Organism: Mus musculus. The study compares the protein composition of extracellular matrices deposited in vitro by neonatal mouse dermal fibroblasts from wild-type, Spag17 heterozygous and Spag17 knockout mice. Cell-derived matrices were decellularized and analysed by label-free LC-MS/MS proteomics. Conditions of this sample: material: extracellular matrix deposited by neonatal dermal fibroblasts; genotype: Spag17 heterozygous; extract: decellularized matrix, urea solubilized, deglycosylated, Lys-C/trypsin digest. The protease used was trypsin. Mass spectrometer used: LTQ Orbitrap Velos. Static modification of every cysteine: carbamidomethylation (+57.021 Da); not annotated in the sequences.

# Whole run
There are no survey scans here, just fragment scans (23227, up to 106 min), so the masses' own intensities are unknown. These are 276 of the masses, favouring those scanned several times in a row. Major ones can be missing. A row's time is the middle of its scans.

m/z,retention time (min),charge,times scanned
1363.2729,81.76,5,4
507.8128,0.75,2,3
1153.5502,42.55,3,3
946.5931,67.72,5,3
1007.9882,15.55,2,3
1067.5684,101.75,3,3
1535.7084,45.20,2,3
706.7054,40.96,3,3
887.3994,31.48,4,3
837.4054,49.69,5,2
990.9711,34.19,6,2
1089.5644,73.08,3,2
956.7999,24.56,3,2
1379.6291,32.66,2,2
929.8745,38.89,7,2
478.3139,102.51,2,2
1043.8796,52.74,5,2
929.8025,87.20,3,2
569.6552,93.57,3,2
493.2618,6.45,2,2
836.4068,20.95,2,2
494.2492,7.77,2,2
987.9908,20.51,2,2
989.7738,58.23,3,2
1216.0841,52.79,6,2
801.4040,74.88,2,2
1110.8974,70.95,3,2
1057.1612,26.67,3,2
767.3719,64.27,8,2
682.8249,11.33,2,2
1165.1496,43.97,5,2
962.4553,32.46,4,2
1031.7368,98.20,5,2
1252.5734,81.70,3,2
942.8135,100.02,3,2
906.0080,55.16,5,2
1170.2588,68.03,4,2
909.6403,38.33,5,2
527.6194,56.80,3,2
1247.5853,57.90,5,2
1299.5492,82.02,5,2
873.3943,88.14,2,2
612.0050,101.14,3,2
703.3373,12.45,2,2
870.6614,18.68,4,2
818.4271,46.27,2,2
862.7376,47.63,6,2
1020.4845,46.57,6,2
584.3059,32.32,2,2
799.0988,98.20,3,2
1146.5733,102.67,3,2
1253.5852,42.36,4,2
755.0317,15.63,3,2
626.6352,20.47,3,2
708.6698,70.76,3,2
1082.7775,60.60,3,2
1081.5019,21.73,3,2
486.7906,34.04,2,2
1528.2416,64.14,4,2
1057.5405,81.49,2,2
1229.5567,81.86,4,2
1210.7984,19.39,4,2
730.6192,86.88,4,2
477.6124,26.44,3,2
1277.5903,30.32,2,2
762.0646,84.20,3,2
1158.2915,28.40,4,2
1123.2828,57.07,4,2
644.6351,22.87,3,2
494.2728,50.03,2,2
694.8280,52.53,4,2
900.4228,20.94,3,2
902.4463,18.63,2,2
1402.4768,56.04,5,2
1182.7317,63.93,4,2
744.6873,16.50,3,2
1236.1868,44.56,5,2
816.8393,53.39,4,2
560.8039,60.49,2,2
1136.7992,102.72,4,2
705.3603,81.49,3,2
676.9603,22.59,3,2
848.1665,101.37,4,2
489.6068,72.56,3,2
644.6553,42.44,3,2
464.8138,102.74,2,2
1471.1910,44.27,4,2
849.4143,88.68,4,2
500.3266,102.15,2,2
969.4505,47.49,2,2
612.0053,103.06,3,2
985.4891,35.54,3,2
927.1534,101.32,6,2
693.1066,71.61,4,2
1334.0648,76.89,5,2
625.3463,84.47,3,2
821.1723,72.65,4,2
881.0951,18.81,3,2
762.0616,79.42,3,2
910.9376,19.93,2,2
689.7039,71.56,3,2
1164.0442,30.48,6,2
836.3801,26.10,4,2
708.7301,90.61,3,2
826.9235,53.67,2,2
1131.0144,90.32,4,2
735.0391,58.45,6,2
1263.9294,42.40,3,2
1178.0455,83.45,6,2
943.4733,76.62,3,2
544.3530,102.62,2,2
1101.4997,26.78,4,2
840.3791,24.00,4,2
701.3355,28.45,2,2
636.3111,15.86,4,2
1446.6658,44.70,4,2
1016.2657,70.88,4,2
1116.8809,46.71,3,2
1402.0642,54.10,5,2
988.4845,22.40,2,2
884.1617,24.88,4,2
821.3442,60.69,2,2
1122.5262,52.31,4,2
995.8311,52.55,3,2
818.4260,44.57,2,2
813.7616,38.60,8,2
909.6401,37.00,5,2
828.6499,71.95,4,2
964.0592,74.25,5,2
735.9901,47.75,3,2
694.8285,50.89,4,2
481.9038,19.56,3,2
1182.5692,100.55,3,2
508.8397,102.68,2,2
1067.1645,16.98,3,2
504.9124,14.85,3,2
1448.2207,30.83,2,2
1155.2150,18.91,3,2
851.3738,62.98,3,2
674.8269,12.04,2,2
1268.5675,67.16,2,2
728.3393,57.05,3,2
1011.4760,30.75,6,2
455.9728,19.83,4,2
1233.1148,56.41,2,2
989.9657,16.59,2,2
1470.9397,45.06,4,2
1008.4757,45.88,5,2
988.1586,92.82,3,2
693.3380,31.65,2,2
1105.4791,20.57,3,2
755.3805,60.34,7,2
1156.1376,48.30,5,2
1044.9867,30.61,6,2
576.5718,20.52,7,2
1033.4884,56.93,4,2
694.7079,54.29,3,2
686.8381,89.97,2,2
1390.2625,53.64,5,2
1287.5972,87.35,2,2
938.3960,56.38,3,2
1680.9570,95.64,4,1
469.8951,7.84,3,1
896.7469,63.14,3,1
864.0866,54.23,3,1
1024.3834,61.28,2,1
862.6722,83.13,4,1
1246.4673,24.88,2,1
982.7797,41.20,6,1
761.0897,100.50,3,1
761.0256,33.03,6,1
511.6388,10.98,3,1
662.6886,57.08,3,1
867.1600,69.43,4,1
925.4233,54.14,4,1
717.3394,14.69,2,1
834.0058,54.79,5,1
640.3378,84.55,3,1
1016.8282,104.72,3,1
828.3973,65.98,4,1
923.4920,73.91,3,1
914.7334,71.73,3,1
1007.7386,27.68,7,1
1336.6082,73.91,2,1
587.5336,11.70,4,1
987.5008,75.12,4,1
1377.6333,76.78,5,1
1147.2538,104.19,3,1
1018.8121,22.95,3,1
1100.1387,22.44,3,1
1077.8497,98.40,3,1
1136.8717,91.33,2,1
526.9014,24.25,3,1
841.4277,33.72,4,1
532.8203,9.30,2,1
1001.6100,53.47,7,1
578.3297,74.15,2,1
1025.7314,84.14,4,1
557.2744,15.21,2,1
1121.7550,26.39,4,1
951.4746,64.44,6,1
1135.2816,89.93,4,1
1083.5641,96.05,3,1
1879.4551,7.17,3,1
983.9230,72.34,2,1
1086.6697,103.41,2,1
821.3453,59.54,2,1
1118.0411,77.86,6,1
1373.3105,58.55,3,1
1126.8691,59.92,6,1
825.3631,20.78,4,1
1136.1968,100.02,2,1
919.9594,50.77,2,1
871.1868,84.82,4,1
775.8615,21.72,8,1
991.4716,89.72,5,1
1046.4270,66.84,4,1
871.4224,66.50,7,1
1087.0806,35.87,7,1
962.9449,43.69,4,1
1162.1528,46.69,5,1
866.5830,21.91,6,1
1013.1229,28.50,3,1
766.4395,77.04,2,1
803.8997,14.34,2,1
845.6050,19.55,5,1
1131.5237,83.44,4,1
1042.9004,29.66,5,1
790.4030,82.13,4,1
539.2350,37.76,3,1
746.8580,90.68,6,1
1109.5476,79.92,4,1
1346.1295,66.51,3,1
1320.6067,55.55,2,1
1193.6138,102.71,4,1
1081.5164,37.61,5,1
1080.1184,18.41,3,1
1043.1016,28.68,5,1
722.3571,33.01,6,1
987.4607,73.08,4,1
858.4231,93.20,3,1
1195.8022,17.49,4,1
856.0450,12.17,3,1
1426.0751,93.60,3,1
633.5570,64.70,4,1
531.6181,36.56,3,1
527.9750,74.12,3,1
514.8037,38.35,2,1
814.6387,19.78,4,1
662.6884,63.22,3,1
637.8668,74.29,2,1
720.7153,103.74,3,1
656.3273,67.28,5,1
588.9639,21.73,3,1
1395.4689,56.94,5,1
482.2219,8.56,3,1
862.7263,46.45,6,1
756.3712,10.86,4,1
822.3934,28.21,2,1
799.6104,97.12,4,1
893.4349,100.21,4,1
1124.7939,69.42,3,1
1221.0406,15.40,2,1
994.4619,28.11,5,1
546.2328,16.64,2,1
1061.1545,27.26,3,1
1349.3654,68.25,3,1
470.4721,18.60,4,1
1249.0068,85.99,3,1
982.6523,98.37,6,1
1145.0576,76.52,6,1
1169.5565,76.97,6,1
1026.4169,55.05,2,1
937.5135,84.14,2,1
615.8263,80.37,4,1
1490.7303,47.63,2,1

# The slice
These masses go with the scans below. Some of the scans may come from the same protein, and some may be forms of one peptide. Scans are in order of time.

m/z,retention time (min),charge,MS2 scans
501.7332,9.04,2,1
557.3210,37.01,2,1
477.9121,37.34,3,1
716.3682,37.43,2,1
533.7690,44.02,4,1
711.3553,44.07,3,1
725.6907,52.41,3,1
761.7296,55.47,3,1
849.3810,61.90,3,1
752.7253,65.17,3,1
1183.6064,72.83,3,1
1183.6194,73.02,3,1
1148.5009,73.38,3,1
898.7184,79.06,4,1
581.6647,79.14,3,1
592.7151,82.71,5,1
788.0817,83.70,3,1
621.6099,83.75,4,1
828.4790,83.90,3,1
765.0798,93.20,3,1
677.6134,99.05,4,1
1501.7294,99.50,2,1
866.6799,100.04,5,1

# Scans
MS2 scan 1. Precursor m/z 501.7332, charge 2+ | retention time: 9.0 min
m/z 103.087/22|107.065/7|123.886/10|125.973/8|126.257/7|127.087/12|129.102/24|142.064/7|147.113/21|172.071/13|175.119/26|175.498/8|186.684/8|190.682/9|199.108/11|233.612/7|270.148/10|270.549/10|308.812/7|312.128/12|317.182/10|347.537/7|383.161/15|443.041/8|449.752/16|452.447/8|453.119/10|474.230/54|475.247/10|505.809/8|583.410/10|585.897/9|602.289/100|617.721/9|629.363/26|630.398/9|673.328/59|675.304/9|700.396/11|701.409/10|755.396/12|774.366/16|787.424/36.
Match: GGGGTAGAP[Oxidation]GER, likely, 70%
From: Collagen alpha-3(VI) chain (Col6a3, E9PWQ3), if the peptide is right
Peak assignments: y1 175.119; y4 474.230; y6 602.289; y7 673.328; y8 774.366; b3 172.071; b5-H2O 312.128; b6-H2O 383.161

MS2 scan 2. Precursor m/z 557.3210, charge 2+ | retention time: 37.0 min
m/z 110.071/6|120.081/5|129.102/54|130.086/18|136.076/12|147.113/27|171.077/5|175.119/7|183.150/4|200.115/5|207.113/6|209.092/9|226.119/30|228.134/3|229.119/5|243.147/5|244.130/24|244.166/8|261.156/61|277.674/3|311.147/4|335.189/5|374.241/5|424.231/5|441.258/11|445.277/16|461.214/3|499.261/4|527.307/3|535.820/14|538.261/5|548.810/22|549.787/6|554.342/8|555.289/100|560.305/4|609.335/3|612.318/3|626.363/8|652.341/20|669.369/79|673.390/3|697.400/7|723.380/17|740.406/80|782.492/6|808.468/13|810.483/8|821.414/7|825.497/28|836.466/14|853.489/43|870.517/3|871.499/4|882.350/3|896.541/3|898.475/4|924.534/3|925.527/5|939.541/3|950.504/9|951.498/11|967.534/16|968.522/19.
Match: [Carbamyl]-RQIIDAINK, very likely, 85%
From: Collagen alpha-3(VI) chain (Col6a3, E9PWQ3)
Peak assignments: y1 147.113; y2 261.156; y3 374.241; y4 445.277; y5 560.305; y6 673.390; b1 200.115; b3 441.258; b4 554.342; b4^2 277.674; b5 669.369; b5^2 335.189; b6 740.406; b7 853.489; b8 967.534; y1-H2O 129.102; y1-NH3 130.086; y2-H2O 243.147; y2-NH3 244.130; b2-NH3 311.147; b3-NH3 424.231; b5-NH3 652.341; b6-NH3 723.380; b7-NH3 836.466; b8-NH3 950.504; a7 825.497; a8 939.541; precursor-NH3^2 548.810; int(IN) 228.134; int(ID) 229.119

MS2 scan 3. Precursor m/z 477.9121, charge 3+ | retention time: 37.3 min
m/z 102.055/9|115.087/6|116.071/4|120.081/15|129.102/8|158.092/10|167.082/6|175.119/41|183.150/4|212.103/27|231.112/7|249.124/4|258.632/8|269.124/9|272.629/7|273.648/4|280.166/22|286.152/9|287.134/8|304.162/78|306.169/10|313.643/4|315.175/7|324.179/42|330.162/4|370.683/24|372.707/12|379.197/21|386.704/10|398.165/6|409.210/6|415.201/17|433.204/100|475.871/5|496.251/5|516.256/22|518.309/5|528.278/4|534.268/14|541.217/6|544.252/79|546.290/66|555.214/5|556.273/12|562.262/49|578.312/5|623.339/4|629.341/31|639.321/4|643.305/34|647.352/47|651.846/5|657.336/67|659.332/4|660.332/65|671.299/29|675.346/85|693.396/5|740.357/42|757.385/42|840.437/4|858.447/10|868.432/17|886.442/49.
Match: EFRELPNIEER, near certain, 99%
From: Collagen alpha-3(VI) chain (Col6a3, E9PWQ3)
Peak assignments: y1 175.119; y2 304.162; y3 433.204; y4 546.290; y4^2 273.648; y5 660.332; y6 757.385; y6^2 379.197; y9^2 578.312; y10^2 651.846; b4 562.262; b5 675.346; b6^2 386.704; b7 886.442; y1-NH3 158.092; y2-H2O 286.152; y2-NH3 287.134; y4-H2O 528.278; y5-NH3 643.305; y6-NH3 740.357; y6-NH3^2 370.683; b4-H2O 544.252; b4-H2O^2 272.629; b5-H2O 657.336; b7-H2O 868.432; b9-NH3^2 556.273; a1 102.055; a2 249.124; a4 534.268; a5 647.352; a7 858.447; int(PN) 212.103; imm. F 120.081

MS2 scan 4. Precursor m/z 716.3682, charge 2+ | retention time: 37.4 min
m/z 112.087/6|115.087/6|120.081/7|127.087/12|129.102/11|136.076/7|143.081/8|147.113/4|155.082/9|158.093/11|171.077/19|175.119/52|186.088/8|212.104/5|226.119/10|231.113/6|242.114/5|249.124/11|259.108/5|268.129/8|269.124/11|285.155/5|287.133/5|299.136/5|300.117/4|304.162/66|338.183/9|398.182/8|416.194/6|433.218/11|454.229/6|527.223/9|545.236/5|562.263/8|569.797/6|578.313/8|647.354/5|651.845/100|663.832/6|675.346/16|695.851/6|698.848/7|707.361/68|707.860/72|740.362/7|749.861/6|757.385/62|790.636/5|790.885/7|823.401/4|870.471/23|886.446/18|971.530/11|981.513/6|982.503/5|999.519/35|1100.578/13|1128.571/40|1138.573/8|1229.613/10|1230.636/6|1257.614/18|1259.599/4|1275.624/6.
The same neutral mass as scan 3, at another charge and at about the same time. Shared peaks include that scan's b4, b5, b7, y1, y2, y6, y9^2 and y10^2.
Match: EFRELPNIEER, near certain, 99%
From: Collagen alpha-3(VI) chain (Col6a3, E9PWQ3)
Peak assignments: y1 175.119; y2 304.162; y6 757.385; y7 870.471; y9^2 578.313; y10^2 651.845; b3 433.218; b4 562.263; b5 675.346; b7 886.446; b8 999.519; b9 1128.571; b10 1257.614; y1-NH3 158.093; y2-NH3 287.133; y6-NH3 740.362; y9-NH3^2 569.797; b2-H2O 259.108; b3-NH3 416.194; b4-NH3 545.236; b8-H2O 981.513; b8-NH3 982.503; a2 249.124; a5 647.354; a8 971.530; a9 1100.578; a10 1229.613; precursor-H2O^2 707.361; precursor-NH3^2 707.860; int(PN) 212.104; int(ELPN) 454.229; imm. R-NH3 112.087; imm. F 120.081

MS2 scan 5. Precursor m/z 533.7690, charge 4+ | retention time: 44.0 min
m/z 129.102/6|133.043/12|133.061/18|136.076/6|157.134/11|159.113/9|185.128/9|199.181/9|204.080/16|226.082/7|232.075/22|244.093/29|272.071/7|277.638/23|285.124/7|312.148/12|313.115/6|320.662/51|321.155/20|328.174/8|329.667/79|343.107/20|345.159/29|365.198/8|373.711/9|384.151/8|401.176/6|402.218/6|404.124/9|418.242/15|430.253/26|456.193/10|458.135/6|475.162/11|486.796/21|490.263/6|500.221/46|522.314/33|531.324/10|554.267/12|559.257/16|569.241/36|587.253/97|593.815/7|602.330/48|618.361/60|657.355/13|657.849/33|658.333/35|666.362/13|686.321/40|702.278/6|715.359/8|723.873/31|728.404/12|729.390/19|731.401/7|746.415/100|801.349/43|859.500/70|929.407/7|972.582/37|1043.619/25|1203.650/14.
Match: GNRGDSVDQCALIQSIRDK, near certain, 99%
From: Collagen alpha-3(VI) chain (Col6a3, E9PWQ3)
Peak assignments: y3 418.242; y4 531.324; y5 618.361; y6 746.415; y6^2 373.711; y7 859.500; y7^2 430.253; y8 972.582; y8^2 486.796; y9 1043.619; y9^2 522.314; y10 1203.650; y10^2 602.330; y11^2 666.362; y12^2 723.873; b3 328.174; b5 500.221; b6 587.253; b7 686.321; b8 801.349; b8^2 401.176; b9 929.407; y1-H2O 129.102; y6-H2O 728.404; y6-NH3 729.390; y6-NH3^2 365.198; y10-NH3^2 593.815; y11-H2O^2 657.355; y11-NH3^2 657.849; y12-NH3^2 715.359; b6-H2O 569.241; b6-H2O^2 285.124; a6 559.257; int(AL-CO) 157.134; int(AL) 185.128; int(CA-CO) 204.080; int(CA) 232.075; int(DQ) 244.093; int(CAL) 345.159; int(DQC) 404.124; int(DQCA) 475.162; imm. C(cam) 133.043

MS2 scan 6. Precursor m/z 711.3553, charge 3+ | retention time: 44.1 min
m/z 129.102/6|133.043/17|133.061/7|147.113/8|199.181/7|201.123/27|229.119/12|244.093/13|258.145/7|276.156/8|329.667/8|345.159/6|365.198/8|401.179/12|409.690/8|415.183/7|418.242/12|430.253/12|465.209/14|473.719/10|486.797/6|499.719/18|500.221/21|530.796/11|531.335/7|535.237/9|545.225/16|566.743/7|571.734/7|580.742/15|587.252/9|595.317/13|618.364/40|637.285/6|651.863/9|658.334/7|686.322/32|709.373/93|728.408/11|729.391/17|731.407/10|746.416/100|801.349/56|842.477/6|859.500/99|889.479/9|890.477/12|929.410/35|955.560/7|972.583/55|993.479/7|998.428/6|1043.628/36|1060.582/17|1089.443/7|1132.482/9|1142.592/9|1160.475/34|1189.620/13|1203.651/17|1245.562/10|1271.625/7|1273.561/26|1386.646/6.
Same neutral mass as scan 5, at another charge and at about the same time. The peaks in common include that scan's y5, y6, y7, y7^2, y8, y8^2, y9 and y10.
Match: GNRGDSVDQCALIQSIRDK, near certain, 99%
From: Collagen alpha-3(VI) chain (Col6a3, E9PWQ3)
Peak assignments: y1 147.113; y3 418.242; y5 618.364; y6 746.416; y7 859.500; y7^2 430.253; y8 972.583; y8^2 486.797; y9 1043.628; y10 1203.651; b5 500.221; b6 587.252; b7 686.322; b8 801.349; b8^2 401.179; b9 929.410; b9^2 465.209; b10 1089.443; b10^2 545.225; b11 1160.475; b11^2 580.742; b12 1273.561; b12^2 637.285; b13 1386.646; b18^2 993.479; y1-H2O 129.102; y6-H2O 728.408; y6-NH3 729.391; y6-NH3^2 365.198; y7-NH3 842.477; y8-NH3 955.560; b11-H2O^2 571.734; a11 1132.482; a12 1245.562; int(SI) 201.123; int(DQ) 244.093; int(CAL) 345.159; imm. C(cam) 133.043

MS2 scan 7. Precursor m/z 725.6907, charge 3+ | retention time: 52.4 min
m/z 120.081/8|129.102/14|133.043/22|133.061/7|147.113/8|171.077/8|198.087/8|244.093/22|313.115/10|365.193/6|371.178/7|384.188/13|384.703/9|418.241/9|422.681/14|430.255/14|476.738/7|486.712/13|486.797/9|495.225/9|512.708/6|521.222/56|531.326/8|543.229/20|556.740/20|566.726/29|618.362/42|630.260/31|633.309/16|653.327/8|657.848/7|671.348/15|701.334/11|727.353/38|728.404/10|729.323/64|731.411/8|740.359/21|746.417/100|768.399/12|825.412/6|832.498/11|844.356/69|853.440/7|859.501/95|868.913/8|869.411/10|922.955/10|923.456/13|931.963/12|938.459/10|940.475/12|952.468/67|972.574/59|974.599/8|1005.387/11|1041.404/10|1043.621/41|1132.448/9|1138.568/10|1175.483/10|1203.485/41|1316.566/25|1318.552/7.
Compared with scan 5, the neutral mass is about 43.00 Da heavier. Recurring here: that scan's y3, y4, y5, y6, y7, y7^2, y8^2 and y9. Moved by the same mass: scan 5's b3 to 371.178, b5 to 543.229, b6 to 630.260, b7 to 729.323, b8 to 844.356.
Match: [Carbamyl]-GNRGDSVDQCALIQSIRDK, toss-up, 60%
From: Collagen alpha-3(VI) chain (Col6a3, E9PWQ3), if the peptide is right
Peak assignments: y1 147.113; y3 418.241; y4 531.326; y5 618.362; y6 746.417; y7 859.501; y7^2 430.255; y8^2 486.797; y9 1043.621; b3 371.178; b5 543.229; b6 630.260; b7 729.323; b8 844.356; b8^2 422.681; b9^2 486.712; b10 1132.448; b10^2 566.726; b11 1203.485; b12 1316.566; y1-H2O 129.102; y6-H2O 728.404; y11-NH3^2 657.848; a7 701.334; a11 1175.483; int(DQ) 244.093; imm. C(cam) 133.043

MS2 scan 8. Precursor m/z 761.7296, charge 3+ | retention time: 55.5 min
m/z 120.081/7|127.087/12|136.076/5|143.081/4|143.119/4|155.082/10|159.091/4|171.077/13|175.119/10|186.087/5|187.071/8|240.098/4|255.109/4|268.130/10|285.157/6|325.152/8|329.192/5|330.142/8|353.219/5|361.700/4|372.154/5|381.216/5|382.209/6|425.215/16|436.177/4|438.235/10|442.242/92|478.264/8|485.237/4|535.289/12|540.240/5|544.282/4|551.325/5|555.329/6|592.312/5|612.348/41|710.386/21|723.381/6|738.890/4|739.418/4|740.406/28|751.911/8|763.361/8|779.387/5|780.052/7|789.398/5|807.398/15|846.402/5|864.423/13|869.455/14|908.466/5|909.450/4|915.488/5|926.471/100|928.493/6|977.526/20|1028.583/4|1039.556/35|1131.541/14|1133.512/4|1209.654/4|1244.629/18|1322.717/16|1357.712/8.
Match: GSQGPP[Oxidation]GPIGPP[Oxidation]GLIGEQGIP[Oxidation]GPR, likely, 65%
From: Collagen alpha-3(VI) chain (Col6a3, E9PWQ3), if the peptide is right
Peak assignments: y1 175.119; y3 329.192; y4 442.242; y5 555.329; y6 612.348; y7 740.406; y8 869.455; y9 926.471; y10 1039.556; y12 1209.654; y13 1322.717; y14^2 710.386; y15^2 738.890; y20^2 977.526; b4 330.142; b6 540.240; b9 807.398; b10 864.423; b13 1131.541; b14 1244.629; b15 1357.712; y4-NH3 425.215; y7-NH3 723.381; y9-H2O 908.466; y9-NH3 909.450; b3-H2O 255.109; b9-H2O 789.398; b10-H2O 846.402; int(GP-CO) 127.087; int(P[Oxidation]G-CO) 143.081; int(GP) 155.082; int(P[Oxidation]G) 171.077; int(QG) 186.087; int(GE) 187.071; int(GPP[Oxidation]) 268.130; int(GPP[Oxidation]G) 325.152; int(GEQG) 372.154; int(P[Oxidation]GPI) 381.216; int(P[Oxidation]GPIG) 438.235; int(PP[Oxidation]GPI) 478.264; int(PP[Oxidation]GPIG) 535.289

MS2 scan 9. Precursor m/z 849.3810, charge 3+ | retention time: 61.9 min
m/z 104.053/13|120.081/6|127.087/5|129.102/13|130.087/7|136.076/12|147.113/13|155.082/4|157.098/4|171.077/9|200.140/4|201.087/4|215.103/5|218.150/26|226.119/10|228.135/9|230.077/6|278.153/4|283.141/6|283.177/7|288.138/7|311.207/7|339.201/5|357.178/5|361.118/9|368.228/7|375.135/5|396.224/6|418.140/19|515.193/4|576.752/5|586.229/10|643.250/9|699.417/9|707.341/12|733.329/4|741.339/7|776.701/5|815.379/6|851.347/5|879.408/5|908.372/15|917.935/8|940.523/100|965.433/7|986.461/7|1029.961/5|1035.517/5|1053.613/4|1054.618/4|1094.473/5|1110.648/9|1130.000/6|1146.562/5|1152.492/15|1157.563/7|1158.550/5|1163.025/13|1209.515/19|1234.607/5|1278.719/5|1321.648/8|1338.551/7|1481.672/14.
Match: VGMAEEGDYICSAQNTLGKDEMK, near certain, 99%
From: Immunoglobulin superfamily member 10 (Igsf10, Q3V1M1)
Peak assignments: y1 147.113; y2 278.153; y6 707.341; y9 1035.517; y11 1234.607; y12 1321.648; y13 1481.672; y13^2 741.339; y15^2 879.408; y17^2 965.433; y18^2 1029.961; y19^2 1094.473; y20^2 1130.000; b2 157.098; b3 288.138; y1-NH3 130.087; y10-NH3 1146.562; a2 129.102; imm. M 104.053; imm. Y 136.076

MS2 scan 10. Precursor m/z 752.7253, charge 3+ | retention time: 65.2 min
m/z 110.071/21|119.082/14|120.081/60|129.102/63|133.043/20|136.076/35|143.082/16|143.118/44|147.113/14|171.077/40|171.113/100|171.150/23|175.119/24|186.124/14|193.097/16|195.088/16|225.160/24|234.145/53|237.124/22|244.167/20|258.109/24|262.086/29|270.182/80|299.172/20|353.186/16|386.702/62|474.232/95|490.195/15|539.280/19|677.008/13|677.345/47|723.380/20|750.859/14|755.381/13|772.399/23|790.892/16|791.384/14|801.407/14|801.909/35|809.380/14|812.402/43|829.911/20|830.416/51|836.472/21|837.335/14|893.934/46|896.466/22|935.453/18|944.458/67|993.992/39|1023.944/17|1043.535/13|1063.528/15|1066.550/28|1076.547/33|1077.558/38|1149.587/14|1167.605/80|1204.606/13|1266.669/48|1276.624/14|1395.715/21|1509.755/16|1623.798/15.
Match: VAVVTYNNEVTTEIRFADSK, near certain, 99%
From: Collagen alpha-3(VI) chain (Col6a3, E9PWQ3)
Peak assignments: y1 147.113; y2 234.145; y6 723.380; y7 836.472; y9 1066.550; y10 1167.605; y11 1266.669; y12 1395.715; y13 1509.755; y13^2 755.381; y14 1623.798; y14^2 812.402; y15^2 893.934; y16^2 944.458; y17^2 993.992; y18^2 1043.535; b2 171.113; b3 270.182; y1-H2O 129.102; y6-H2O^2 353.186; y10-H2O 1149.587; y16-H2O^2 935.453; a2 143.118; imm. F 120.081; imm. Y 136.076

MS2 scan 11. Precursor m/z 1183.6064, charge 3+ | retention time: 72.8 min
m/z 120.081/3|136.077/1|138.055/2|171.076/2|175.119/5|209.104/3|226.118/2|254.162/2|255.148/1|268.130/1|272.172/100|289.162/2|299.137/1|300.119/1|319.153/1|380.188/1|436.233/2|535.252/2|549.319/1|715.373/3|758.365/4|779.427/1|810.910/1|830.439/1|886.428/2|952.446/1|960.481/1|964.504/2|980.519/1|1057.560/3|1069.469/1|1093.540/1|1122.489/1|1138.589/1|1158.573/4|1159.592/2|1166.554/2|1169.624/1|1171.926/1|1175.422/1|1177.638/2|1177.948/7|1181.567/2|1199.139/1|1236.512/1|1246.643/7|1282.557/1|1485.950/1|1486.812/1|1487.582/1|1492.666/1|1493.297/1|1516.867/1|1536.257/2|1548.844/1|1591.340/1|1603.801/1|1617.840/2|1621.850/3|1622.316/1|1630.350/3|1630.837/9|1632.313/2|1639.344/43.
Match: HAQVISSSGIVSLGIGDRNIDRTDLQTITNDPR, very likely, 90%
From: Collagen alpha-3(VI) chain (Col6a3, E9PWQ3)
Peak assignments: y1 175.119; y2 272.172; y6 715.373; y9 1057.560; y16^2 964.504; b2 209.104; b4 436.233; b5 549.319; b10 980.519; b17 1621.850; b24^2 1246.643; b31^2 1639.344; y2-H2O 254.162; y2-NH3 255.148; b3-H2O 319.153; b31-H2O^2 1630.350; b31-NH3^2 1630.837; precursor-NH3^3 1177.948

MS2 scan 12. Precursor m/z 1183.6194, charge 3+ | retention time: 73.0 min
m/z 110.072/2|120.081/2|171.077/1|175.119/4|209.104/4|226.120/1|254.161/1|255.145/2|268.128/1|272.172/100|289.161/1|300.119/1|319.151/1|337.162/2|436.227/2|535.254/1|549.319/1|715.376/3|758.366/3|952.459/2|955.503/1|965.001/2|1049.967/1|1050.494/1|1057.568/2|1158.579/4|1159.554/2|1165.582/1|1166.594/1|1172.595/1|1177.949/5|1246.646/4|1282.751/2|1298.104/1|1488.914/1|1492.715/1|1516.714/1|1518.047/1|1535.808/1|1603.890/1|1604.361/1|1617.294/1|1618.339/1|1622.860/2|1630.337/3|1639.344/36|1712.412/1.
The same precursor as scan 11 and at about the same time. The peaks in common include scan 11's b4, b5, b24^2, b31^2, y1, y2, y6 and y9.
Match: HAQVISSSGIVSLGIGDRNIDRTDLQTITNDPR, very likely, 90%
From: Collagen alpha-3(VI) chain (Col6a3, E9PWQ3)
Peak assignments: y1 175.119; y2 272.172; y6 715.376; y9 1057.568; y10 1172.595; b2 209.104; b3 337.162; b4 436.227; b5 549.319; b24^2 1246.646; b31^2 1639.344; y2-H2O 254.161; y2-NH3 255.145; y16-H2O^2 955.503; b3-H2O 319.151; b31-H2O^2 1630.337; precursor-NH3^3 1177.949; imm. H 110.072

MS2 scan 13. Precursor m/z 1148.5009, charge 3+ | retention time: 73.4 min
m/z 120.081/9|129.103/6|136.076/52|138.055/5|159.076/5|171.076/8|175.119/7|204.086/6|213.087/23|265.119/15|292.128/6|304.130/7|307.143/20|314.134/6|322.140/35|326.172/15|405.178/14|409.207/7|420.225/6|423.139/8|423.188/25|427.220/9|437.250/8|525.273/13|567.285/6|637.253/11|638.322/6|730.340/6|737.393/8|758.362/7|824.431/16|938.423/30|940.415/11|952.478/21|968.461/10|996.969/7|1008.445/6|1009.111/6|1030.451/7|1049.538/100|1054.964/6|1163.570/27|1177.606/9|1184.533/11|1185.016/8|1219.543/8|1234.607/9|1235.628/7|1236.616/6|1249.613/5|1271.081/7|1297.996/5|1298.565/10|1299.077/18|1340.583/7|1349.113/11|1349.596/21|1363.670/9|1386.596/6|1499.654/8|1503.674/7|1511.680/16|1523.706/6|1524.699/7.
Match: FCDVKDETYDLLYQ[Deamidated]QCDAQPGASGSGVYVR selected as M+1, long shot, 30% or FCDVKDETYDLLYQQ[Deamidated]CDAQPGASGSGVYVR selected as M+1, long shot, 30% or FCDVKDETYDLLYQ[Deamidated]Q[Deamidated]CDAQPGASGSGVYVR, long shot, 20%
From: Serine protease 23 (Prss23, Q9D6X6), if the peptide is right
Peak assignments (top candidate): y1 175.119; y3 437.250; y7 737.393; y8 824.431; y10 952.478; y11 1049.538; y11^2 525.273; y12 1177.606; y14 1363.670; y15 1523.706; b3 423.139; b10^2 637.253; b11 1386.596; b12 1499.654; y3-NH3 420.225; imm. F 120.081; imm. Y 136.076; y15 13C 1524.699

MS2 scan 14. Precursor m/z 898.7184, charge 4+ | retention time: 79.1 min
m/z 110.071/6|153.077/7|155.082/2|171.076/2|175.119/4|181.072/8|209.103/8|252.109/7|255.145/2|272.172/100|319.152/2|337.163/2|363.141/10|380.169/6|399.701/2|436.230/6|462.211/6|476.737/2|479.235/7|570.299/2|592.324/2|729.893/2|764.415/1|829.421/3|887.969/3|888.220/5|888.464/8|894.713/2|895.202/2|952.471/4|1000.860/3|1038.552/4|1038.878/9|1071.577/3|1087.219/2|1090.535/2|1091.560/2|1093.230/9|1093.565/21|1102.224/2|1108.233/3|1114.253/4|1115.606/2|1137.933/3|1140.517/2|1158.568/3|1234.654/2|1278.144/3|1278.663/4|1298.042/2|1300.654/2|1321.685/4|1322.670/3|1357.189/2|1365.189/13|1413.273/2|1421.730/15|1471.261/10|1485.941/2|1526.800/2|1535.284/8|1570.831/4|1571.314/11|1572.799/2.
Match: [Carbamyl]-HAQVISSSGIVSLGIGDRNIDRTDLQTITNDPR, toss-up, 40%
From: Collagen alpha-3(VI) chain (Col6a3, E9PWQ3), if the peptide is right
Peak assignments: y1 175.119; y2 272.172; y14^2 829.421; y28^3 1000.860; y29^3 1038.552; y30^3 1071.577; y31^3 1114.253; y32^3 1137.933; b1 181.072; b2 252.109; b3 380.169; b4 479.235; b5 592.324; y2-NH3 255.145; b3-NH3 363.141; b4-NH3 462.211; a1 153.077; imm. H 110.071; y29^3 13C 1038.878

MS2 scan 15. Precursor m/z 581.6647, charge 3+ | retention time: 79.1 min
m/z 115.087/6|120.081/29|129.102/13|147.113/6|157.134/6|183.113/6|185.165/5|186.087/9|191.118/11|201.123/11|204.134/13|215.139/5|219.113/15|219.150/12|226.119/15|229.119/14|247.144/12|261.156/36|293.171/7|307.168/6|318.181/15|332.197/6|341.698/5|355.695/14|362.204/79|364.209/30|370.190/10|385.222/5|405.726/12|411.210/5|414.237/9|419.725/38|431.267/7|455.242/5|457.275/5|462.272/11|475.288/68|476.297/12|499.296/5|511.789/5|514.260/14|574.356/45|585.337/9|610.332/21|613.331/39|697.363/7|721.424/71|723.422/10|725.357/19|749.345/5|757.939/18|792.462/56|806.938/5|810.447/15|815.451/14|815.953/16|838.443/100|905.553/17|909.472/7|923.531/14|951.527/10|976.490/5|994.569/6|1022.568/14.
Match: LDERVPQIAFVITGGK, near certain, 99%
From: Collagen alpha-3(VI) chain (Col6a3, E9PWQ3)
Peak assignments: y1 147.113; y2 204.134; y3 261.156; y4 362.204; y5 475.288; y6 574.356; y7 721.424; y8 792.462; y9 905.553; y14^2 757.939; y15^2 815.451; b2 229.119; b4 514.260; b5 613.331; b5^2 307.168; b6^2 355.695; b7 838.443; b7^2 419.725; b8 951.527; b9 1022.568; b9^2 511.789; y1-H2O 129.102; y5-H2O 457.275; y15-NH3^2 806.938; b7-NH3^2 411.210; a2 201.123; a5 585.337; a7 810.447; a8 923.531; a9 994.569; int(AF-CO) 191.118; int(IT) 215.139; int(AF) 219.113; int(FV-CO) 219.150; int(PQ) 226.119; int(FV) 247.144; int(AFV) 318.181; int(IAF) 332.197; int(ERV) 385.222; int(IAFV) 431.267; imm. F 120.081; y15^2 13C 815.953

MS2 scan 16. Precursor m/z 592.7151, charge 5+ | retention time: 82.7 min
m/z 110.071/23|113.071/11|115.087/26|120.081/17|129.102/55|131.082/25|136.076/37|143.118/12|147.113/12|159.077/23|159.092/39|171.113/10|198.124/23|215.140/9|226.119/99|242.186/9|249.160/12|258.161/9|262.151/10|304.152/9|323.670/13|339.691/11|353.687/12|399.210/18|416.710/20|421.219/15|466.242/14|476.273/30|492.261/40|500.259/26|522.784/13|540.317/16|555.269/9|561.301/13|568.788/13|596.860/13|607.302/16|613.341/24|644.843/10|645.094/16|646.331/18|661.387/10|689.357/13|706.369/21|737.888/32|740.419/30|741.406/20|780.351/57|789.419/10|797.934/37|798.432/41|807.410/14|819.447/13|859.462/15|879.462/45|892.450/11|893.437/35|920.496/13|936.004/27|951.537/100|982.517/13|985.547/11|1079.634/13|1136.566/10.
Match: GTPQPSVHWVLYDGTELKPLQLTHSR, near certain, 99%
From: Immunoglobulin superfamily member 10 (Igsf10, Q3V1M1)
Peak assignments: y2 262.151; y3 399.210; y4 500.259; y5 613.341; y6 741.406; y8 951.537; y8^2 476.273; y9 1079.634; y9^2 540.317; y10^2 596.860; y11^2 661.387; y13^2 740.419; y14^2 797.934; y15^2 879.462; y16^2 936.004; y17^2 985.547; y22^3 859.462; b2 159.077; y14-NH3^2 789.419; a2 131.082; int(PQ-CO) 198.124; int(LT) 215.140; int(PQ) 226.119; int(LK) 242.186; int(PSVH) 421.219; int(PSVHW) 607.302; int(PQPSVH) 646.331; int(PSVHWV) 706.369; imm. H 110.071; imm. Y 136.076; imm. W 159.092; y14^2 13C 798.432

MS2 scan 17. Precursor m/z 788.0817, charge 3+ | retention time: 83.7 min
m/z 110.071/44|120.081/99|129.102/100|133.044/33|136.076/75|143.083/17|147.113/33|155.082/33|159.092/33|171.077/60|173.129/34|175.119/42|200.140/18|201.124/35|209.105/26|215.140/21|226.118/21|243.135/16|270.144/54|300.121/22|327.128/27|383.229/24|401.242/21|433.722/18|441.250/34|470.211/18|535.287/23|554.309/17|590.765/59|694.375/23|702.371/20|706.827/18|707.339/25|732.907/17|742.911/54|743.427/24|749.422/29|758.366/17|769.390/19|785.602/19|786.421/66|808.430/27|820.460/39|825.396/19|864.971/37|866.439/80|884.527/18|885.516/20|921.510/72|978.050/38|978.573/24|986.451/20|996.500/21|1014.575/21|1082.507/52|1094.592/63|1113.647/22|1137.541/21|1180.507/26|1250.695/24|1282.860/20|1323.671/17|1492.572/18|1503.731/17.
Match: KVNIKEVYSFASEPNDVFFK selected as M+1, likely, 75%
From: Collagen alpha-3(VI) chain (Col6a3, E9PWQ3), if the peptide is right
Peak assignments: y1 147.113; y3 441.250; y6 769.390; y7 866.439; y7^2 433.722; y9 1082.507; y14^2 825.396; y1-H2O 129.102; int(PND) 327.128; imm. F 120.081; imm. Y 136.076

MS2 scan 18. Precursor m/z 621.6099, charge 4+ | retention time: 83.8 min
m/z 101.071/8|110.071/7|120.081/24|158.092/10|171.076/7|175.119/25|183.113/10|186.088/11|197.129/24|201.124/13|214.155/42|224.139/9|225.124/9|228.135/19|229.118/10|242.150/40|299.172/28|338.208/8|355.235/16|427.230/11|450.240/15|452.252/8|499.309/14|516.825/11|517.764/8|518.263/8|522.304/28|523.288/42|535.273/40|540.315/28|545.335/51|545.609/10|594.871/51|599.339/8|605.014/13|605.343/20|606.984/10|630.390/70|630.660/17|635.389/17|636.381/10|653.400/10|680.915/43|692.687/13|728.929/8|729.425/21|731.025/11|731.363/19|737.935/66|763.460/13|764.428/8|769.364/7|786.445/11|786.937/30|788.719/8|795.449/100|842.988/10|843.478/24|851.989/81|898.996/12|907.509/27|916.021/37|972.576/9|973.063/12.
Match: QLINALQIN[Deamidated]NTAVGHALVLPARR, very likely, 95%
From: Collagen alpha-3(VI) chain (Col6a3, E9PWQ3)
Peak assignments: y1 175.119; y4 499.309; y9^2 516.825; y10^2 545.335; y11^2 594.871; y12^2 630.390; y13^2 680.915; y14^2 737.935; y15^2 795.449; y16^2 851.989; y17^2 916.021; b2 242.150; b3 355.235; b5 540.315; b6 653.400; y1-NH3 158.092; y14-H2O^2 728.929; y14-NH3^2 729.425; y15-H2O^2 786.445; y15-NH3^2 786.937; y16-H2O^2 842.988; y16-NH3^2 843.478; y17-NH3^2 907.509; b2-H2O 224.139; b2-NH3 225.124; b3-NH3 338.208; b4-NH3 452.252; b5-H2O 522.304; b5-NH3 523.288; b6-H2O 635.389; b7-NH3 764.428; a1 101.071; a2 214.155; int(NA) 186.088; int(IN[Deamidated]-CO) 201.124; int(IN) 228.135; int(IN[Deamidated]) 229.118; int(INA) 299.172; int(NALQ) 427.230; imm. H 110.071

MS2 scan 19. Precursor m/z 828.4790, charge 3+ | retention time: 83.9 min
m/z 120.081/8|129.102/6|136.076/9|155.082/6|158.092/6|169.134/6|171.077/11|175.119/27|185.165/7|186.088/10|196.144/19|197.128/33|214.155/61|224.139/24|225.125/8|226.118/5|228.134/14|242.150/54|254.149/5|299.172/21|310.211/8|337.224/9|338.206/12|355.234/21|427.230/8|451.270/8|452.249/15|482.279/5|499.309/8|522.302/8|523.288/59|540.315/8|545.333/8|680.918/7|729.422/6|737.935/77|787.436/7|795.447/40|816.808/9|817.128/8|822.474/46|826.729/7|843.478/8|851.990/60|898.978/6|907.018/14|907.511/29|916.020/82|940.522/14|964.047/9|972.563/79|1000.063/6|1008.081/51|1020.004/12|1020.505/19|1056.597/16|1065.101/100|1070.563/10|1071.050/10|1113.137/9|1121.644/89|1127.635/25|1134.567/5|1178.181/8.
The same neutral mass as scan 18, at another charge and at about the same time. The peaks in common include that scan's y1, y4, y10^2, y13^2, y14^2, y15^2, y16^2 and y17^2.
Match: QLINALQIN[Deamidated]NTAVGHALVLPARR, very likely, 95%
From: Collagen alpha-3(VI) chain (Col6a3, E9PWQ3)
Peak assignments: y1 175.119; y4 499.309; y10^2 545.333; y13^2 680.918; y14^2 737.935; y15^2 795.447; y16^2 851.990; y17^2 916.020; y18^2 972.563; y19^2 1008.081; y20^2 1065.101; y21^2 1121.644; y22^2 1178.181; b2 242.150; b3 355.234; b5 540.315; y1-NH3 158.092; y4-NH3 482.279; y14-NH3^2 729.422; y16-NH3^2 843.478; y17-H2O^2 907.018; y17-NH3^2 907.511; y18-NH3^2 964.047; y20-NH3^2 1056.597; y21-NH3^2 1113.137; b2-H2O 224.139; b2-NH3 225.125; b3-H2O 337.224; b3-NH3 338.206; b4-H2O 451.270; b4-NH3 452.249; b5-H2O 522.302; b5-NH3 523.288; a2 214.155; precursor-H2O^3 822.474; int(NA) 186.088; int(IN) 228.134; int(INA) 299.172; int(VLP) 310.211; int(NALQ) 427.230

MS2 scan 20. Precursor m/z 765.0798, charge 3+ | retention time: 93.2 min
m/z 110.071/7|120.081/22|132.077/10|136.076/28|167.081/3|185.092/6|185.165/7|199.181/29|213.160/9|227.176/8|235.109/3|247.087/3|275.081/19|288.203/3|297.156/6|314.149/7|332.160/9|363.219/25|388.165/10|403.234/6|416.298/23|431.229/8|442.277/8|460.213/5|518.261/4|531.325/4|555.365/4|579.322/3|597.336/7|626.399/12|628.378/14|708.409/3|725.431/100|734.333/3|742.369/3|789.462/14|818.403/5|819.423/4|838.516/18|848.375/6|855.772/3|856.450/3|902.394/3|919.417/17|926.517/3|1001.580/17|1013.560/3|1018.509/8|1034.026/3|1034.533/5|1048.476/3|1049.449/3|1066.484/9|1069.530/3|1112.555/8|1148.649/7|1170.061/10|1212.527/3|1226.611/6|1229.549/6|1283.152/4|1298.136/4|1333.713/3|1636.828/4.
Match: LLPSFVSSENAFYLPPDLRK, near certain, 99%
From: Collagen alpha-3(VI) chain (Col6a3, E9PWQ3)
Peak assignments: y3 416.298; y4 531.325; y5 628.378; y6 725.431; y6^2 363.219; y7 838.516; y8 1001.580; y9 1148.649; y14 1636.828; y18^2 1034.026; b2 227.176; y6-NH3 708.409; a2 199.181; int(PS-H2O) 167.081; int(PS) 185.092; int(SF) 235.109; int(PSF-H2O) 314.149; int(PSF) 332.160; int(PSFV) 431.229; int(PSFVS) 518.261; int(PPDLR) 579.322; imm. F 120.081; imm. Y 136.076; y18^2 13C 1034.533
Probable co-eluting peptide: NCIVLIDSTPYRQWYESHYALPLGR, 4+, precursor 763.63. Ions: b2 275.081; b3 388.165; y4 442.277; y5 555.365; y6 626.399; y7 789.462; y8 926.517; y9 1013.560

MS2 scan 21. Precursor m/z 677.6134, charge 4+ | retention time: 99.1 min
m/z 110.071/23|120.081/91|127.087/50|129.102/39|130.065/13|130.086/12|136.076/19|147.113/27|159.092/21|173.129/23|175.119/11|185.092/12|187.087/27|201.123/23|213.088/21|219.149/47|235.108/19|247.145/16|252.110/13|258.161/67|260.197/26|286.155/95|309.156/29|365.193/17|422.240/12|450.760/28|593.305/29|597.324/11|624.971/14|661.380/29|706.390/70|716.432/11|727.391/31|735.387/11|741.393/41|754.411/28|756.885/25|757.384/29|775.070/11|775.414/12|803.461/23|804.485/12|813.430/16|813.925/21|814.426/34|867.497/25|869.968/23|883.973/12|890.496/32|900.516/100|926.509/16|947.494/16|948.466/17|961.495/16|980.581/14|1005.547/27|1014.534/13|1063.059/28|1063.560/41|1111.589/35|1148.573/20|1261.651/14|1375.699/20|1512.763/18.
Match: VWVTPDGTLIIHNLSLYDRGFYK, near certain, 99%
From: Immunoglobulin superfamily member 10 (Igsf10, Q3V1M1)
Peak assignments: y1 147.113; y7 948.466; y9 1148.573; y10 1261.651; y11 1375.699; y12 1512.763; y12^2 756.885; y13^2 813.430; y14^2 869.968; y15^2 926.509; y17^2 1005.547; y18^2 1063.059; y19^2 1111.589; y19^3 741.393; y20^3 775.070; b2 286.155; y1-H2O 129.102; y1-NH3 130.086; a2 258.161; int(IHN) 365.193; int(PDGTLI) 597.324; imm. H 110.071; imm. F 120.081; imm. Y 136.076; imm. W 159.092; y12^2 13C 757.384; y13^2 13C 813.925; y13^2 13C2 814.426; y18^2 13C 1063.560

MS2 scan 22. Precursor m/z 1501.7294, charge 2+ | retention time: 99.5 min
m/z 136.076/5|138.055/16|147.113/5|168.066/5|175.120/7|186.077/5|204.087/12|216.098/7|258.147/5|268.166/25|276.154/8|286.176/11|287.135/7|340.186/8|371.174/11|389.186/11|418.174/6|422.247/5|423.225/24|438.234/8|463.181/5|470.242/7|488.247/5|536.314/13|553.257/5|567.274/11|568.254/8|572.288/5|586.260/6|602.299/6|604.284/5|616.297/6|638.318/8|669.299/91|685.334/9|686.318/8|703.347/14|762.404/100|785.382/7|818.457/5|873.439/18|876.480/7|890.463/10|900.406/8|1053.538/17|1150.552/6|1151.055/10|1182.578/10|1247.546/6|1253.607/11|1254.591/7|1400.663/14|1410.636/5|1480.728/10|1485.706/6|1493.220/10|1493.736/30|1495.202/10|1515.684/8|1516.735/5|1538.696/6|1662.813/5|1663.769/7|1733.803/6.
Match: VSVMANTPSGPVEAFDFAEYQPELFEK, very likely, 90%
From: Collagen alpha-3(VI) chain (Col6a3, E9PWQ3)
Peak assignments: y1 147.113; y2 276.154; y3 423.225; y4 536.314; y6 762.404; y7 890.463; y8 1053.538; y9 1182.578; y10 1253.607; y11 1400.663; y12 1515.684; y14 1733.803; y20^2 1150.552; b3 286.176; b5 488.247; b6 602.299; b7 703.347; y2-H2O 258.147; y7-NH3 873.439; b3-H2O 268.166; b5-H2O 470.242; b7-H2O 685.334; b7-NH3 686.318; precursor-NH3^2 1493.220; int(NT) 216.098; int(ANT) 287.135; int(PEL) 340.186; int(SVMA) 389.186; int(MANT) 418.174; int(PSGPV) 438.234; int(EAFD) 463.181; int(PSGPVE) 567.274; int(PELFE) 616.297; imm. Y 136.076; y20^2 13C 1151.055

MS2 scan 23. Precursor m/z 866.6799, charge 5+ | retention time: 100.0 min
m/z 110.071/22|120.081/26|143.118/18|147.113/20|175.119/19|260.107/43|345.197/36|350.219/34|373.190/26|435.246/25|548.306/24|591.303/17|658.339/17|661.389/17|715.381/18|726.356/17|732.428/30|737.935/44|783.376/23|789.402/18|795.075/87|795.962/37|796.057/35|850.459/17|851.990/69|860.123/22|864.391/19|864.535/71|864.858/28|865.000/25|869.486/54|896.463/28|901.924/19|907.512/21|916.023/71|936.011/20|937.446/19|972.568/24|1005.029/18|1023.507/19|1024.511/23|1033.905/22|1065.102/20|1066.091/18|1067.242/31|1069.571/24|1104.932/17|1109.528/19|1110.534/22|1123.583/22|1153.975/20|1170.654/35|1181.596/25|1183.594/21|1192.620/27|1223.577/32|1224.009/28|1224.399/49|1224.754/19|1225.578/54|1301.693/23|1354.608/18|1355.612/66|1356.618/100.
Match: LSDAGITPLFLTSQEDRQLINALQIN[Deamidated]NTAVGHALVLPARR selected as M+2, likely, 75% or LSDAGITPLFLTSQEDRQLINALQINN[Deamidated]TAVGHALVLPARR selected as M+2, long shot, 5%
From: Collagen alpha-3(VI) chain (Col6a3, E9PWQ3), if the peptide is right
Peak assignments (top candidate): y1 175.119; y14^2 737.935; y16^2 851.990; y17^2 916.023; y18^2 972.568; y20^2 1065.102; y29^3 1067.242; y30^3 1104.932; y31^3 1153.975; y33^3 1224.009; b7 658.339; b22^2 1192.620; y17-NH3^2 907.512; b9-H2O 850.459; imm. H 110.071; imm. F 120.081

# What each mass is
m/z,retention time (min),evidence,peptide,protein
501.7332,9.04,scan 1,GGGGTAGAP[Oxidation]GER (uncertain),"Col6a3, if the peptide is right"
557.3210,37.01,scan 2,[Carbamyl]-RQIIDAINK,Col6a3
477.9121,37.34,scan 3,EFRELPNIEER,Col6a3
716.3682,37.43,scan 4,EFRELPNIEER,Col6a3
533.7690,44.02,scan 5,GNRGDSVDQCALIQSIRDK,Col6a3
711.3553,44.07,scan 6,GNRGDSVDQCALIQSIRDK,Col6a3
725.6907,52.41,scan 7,[Carbamyl]-GNRGDSVDQCALIQSIRDK (uncertain),"Col6a3, if the peptide is right"
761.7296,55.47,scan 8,GSQGPP[Oxidation]GPIGPP[Oxidation]GLIGEQGIP[Oxidation]GPR (uncertain),"Col6a3, if the peptide is right"
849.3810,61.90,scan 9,VGMAEEGDYICSAQNTLGKDEMK,Igsf10
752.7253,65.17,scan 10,VAVVTYNNEVTTEIRFADSK,Col6a3
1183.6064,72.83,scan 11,HAQVISSSGIVSLGIGDRNIDRTDLQTITNDPR,Col6a3
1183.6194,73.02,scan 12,HAQVISSSGIVSLGIGDRNIDRTDLQTITNDPR,Col6a3
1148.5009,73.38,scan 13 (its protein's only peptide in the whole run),FCDVKDETYDLLYQ[Deamidated]QCDAQPGASGSGVYVR selected as M+1 (only a guess),"Prss23, if the peptide is right (rests on one peptide)"
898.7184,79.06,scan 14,[Carbamyl]-HAQVISSSGIVSLGIGDRNIDRTDLQTITNDPR (only a guess),"Col6a3, if the peptide is right"
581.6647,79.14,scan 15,LDERVPQIAFVITGGK,Col6a3
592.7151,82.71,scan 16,GTPQPSVHWVLYDGTELKPLQLTHSR,Igsf10
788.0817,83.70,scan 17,KVNIKEVYSFASEPNDVFFK selected as M+1 (uncertain),"Col6a3, if the peptide is right"
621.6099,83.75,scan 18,QLINALQIN[Deamidated]NTAVGHALVLPARR,Col6a3
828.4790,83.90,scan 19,QLINALQIN[Deamidated]NTAVGHALVLPARR,Col6a3
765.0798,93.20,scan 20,LLPSFVSSENAFYLPPDLRK,Col6a3
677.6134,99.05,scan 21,VWVTPDGTLIIHNLSLYDRGFYK,Igsf10
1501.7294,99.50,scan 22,VSVMANTPSGPVEAFDFAEYQPELFEK,Col6a3
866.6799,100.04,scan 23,LSDAGITPLFLTSQEDRQLINALQIN[Deamidated]NTAVGHALVLPARR selected as M+2 (uncertain),"Col6a3, if the peptide is right"

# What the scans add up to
- Scans 2, 3, 4, 5, 6, 10, 11, 12, 15, 18, 19, 20 and 22: 9 peptides of Collagen alpha-3(VI) chain (Col6a3, E9PWQ3). These scans cover residues 1556-1588, 1595-1605, 1697-1705, 1736-1751, 1884-1910, 2365-2383, 2442-2461, 2547-2569 and 2812-2831 of its 3284 residues. Scans 1, 7, 8, 14, 17 and 23 may belong here too.
- Scans 9, 16 and 21: 3 peptides of Immunoglobulin superfamily member 10 (Igsf10, Q3V1M1). These scans cover residues 1768-1790, 1839-1864 and 2080-2102 of its 2594 residues.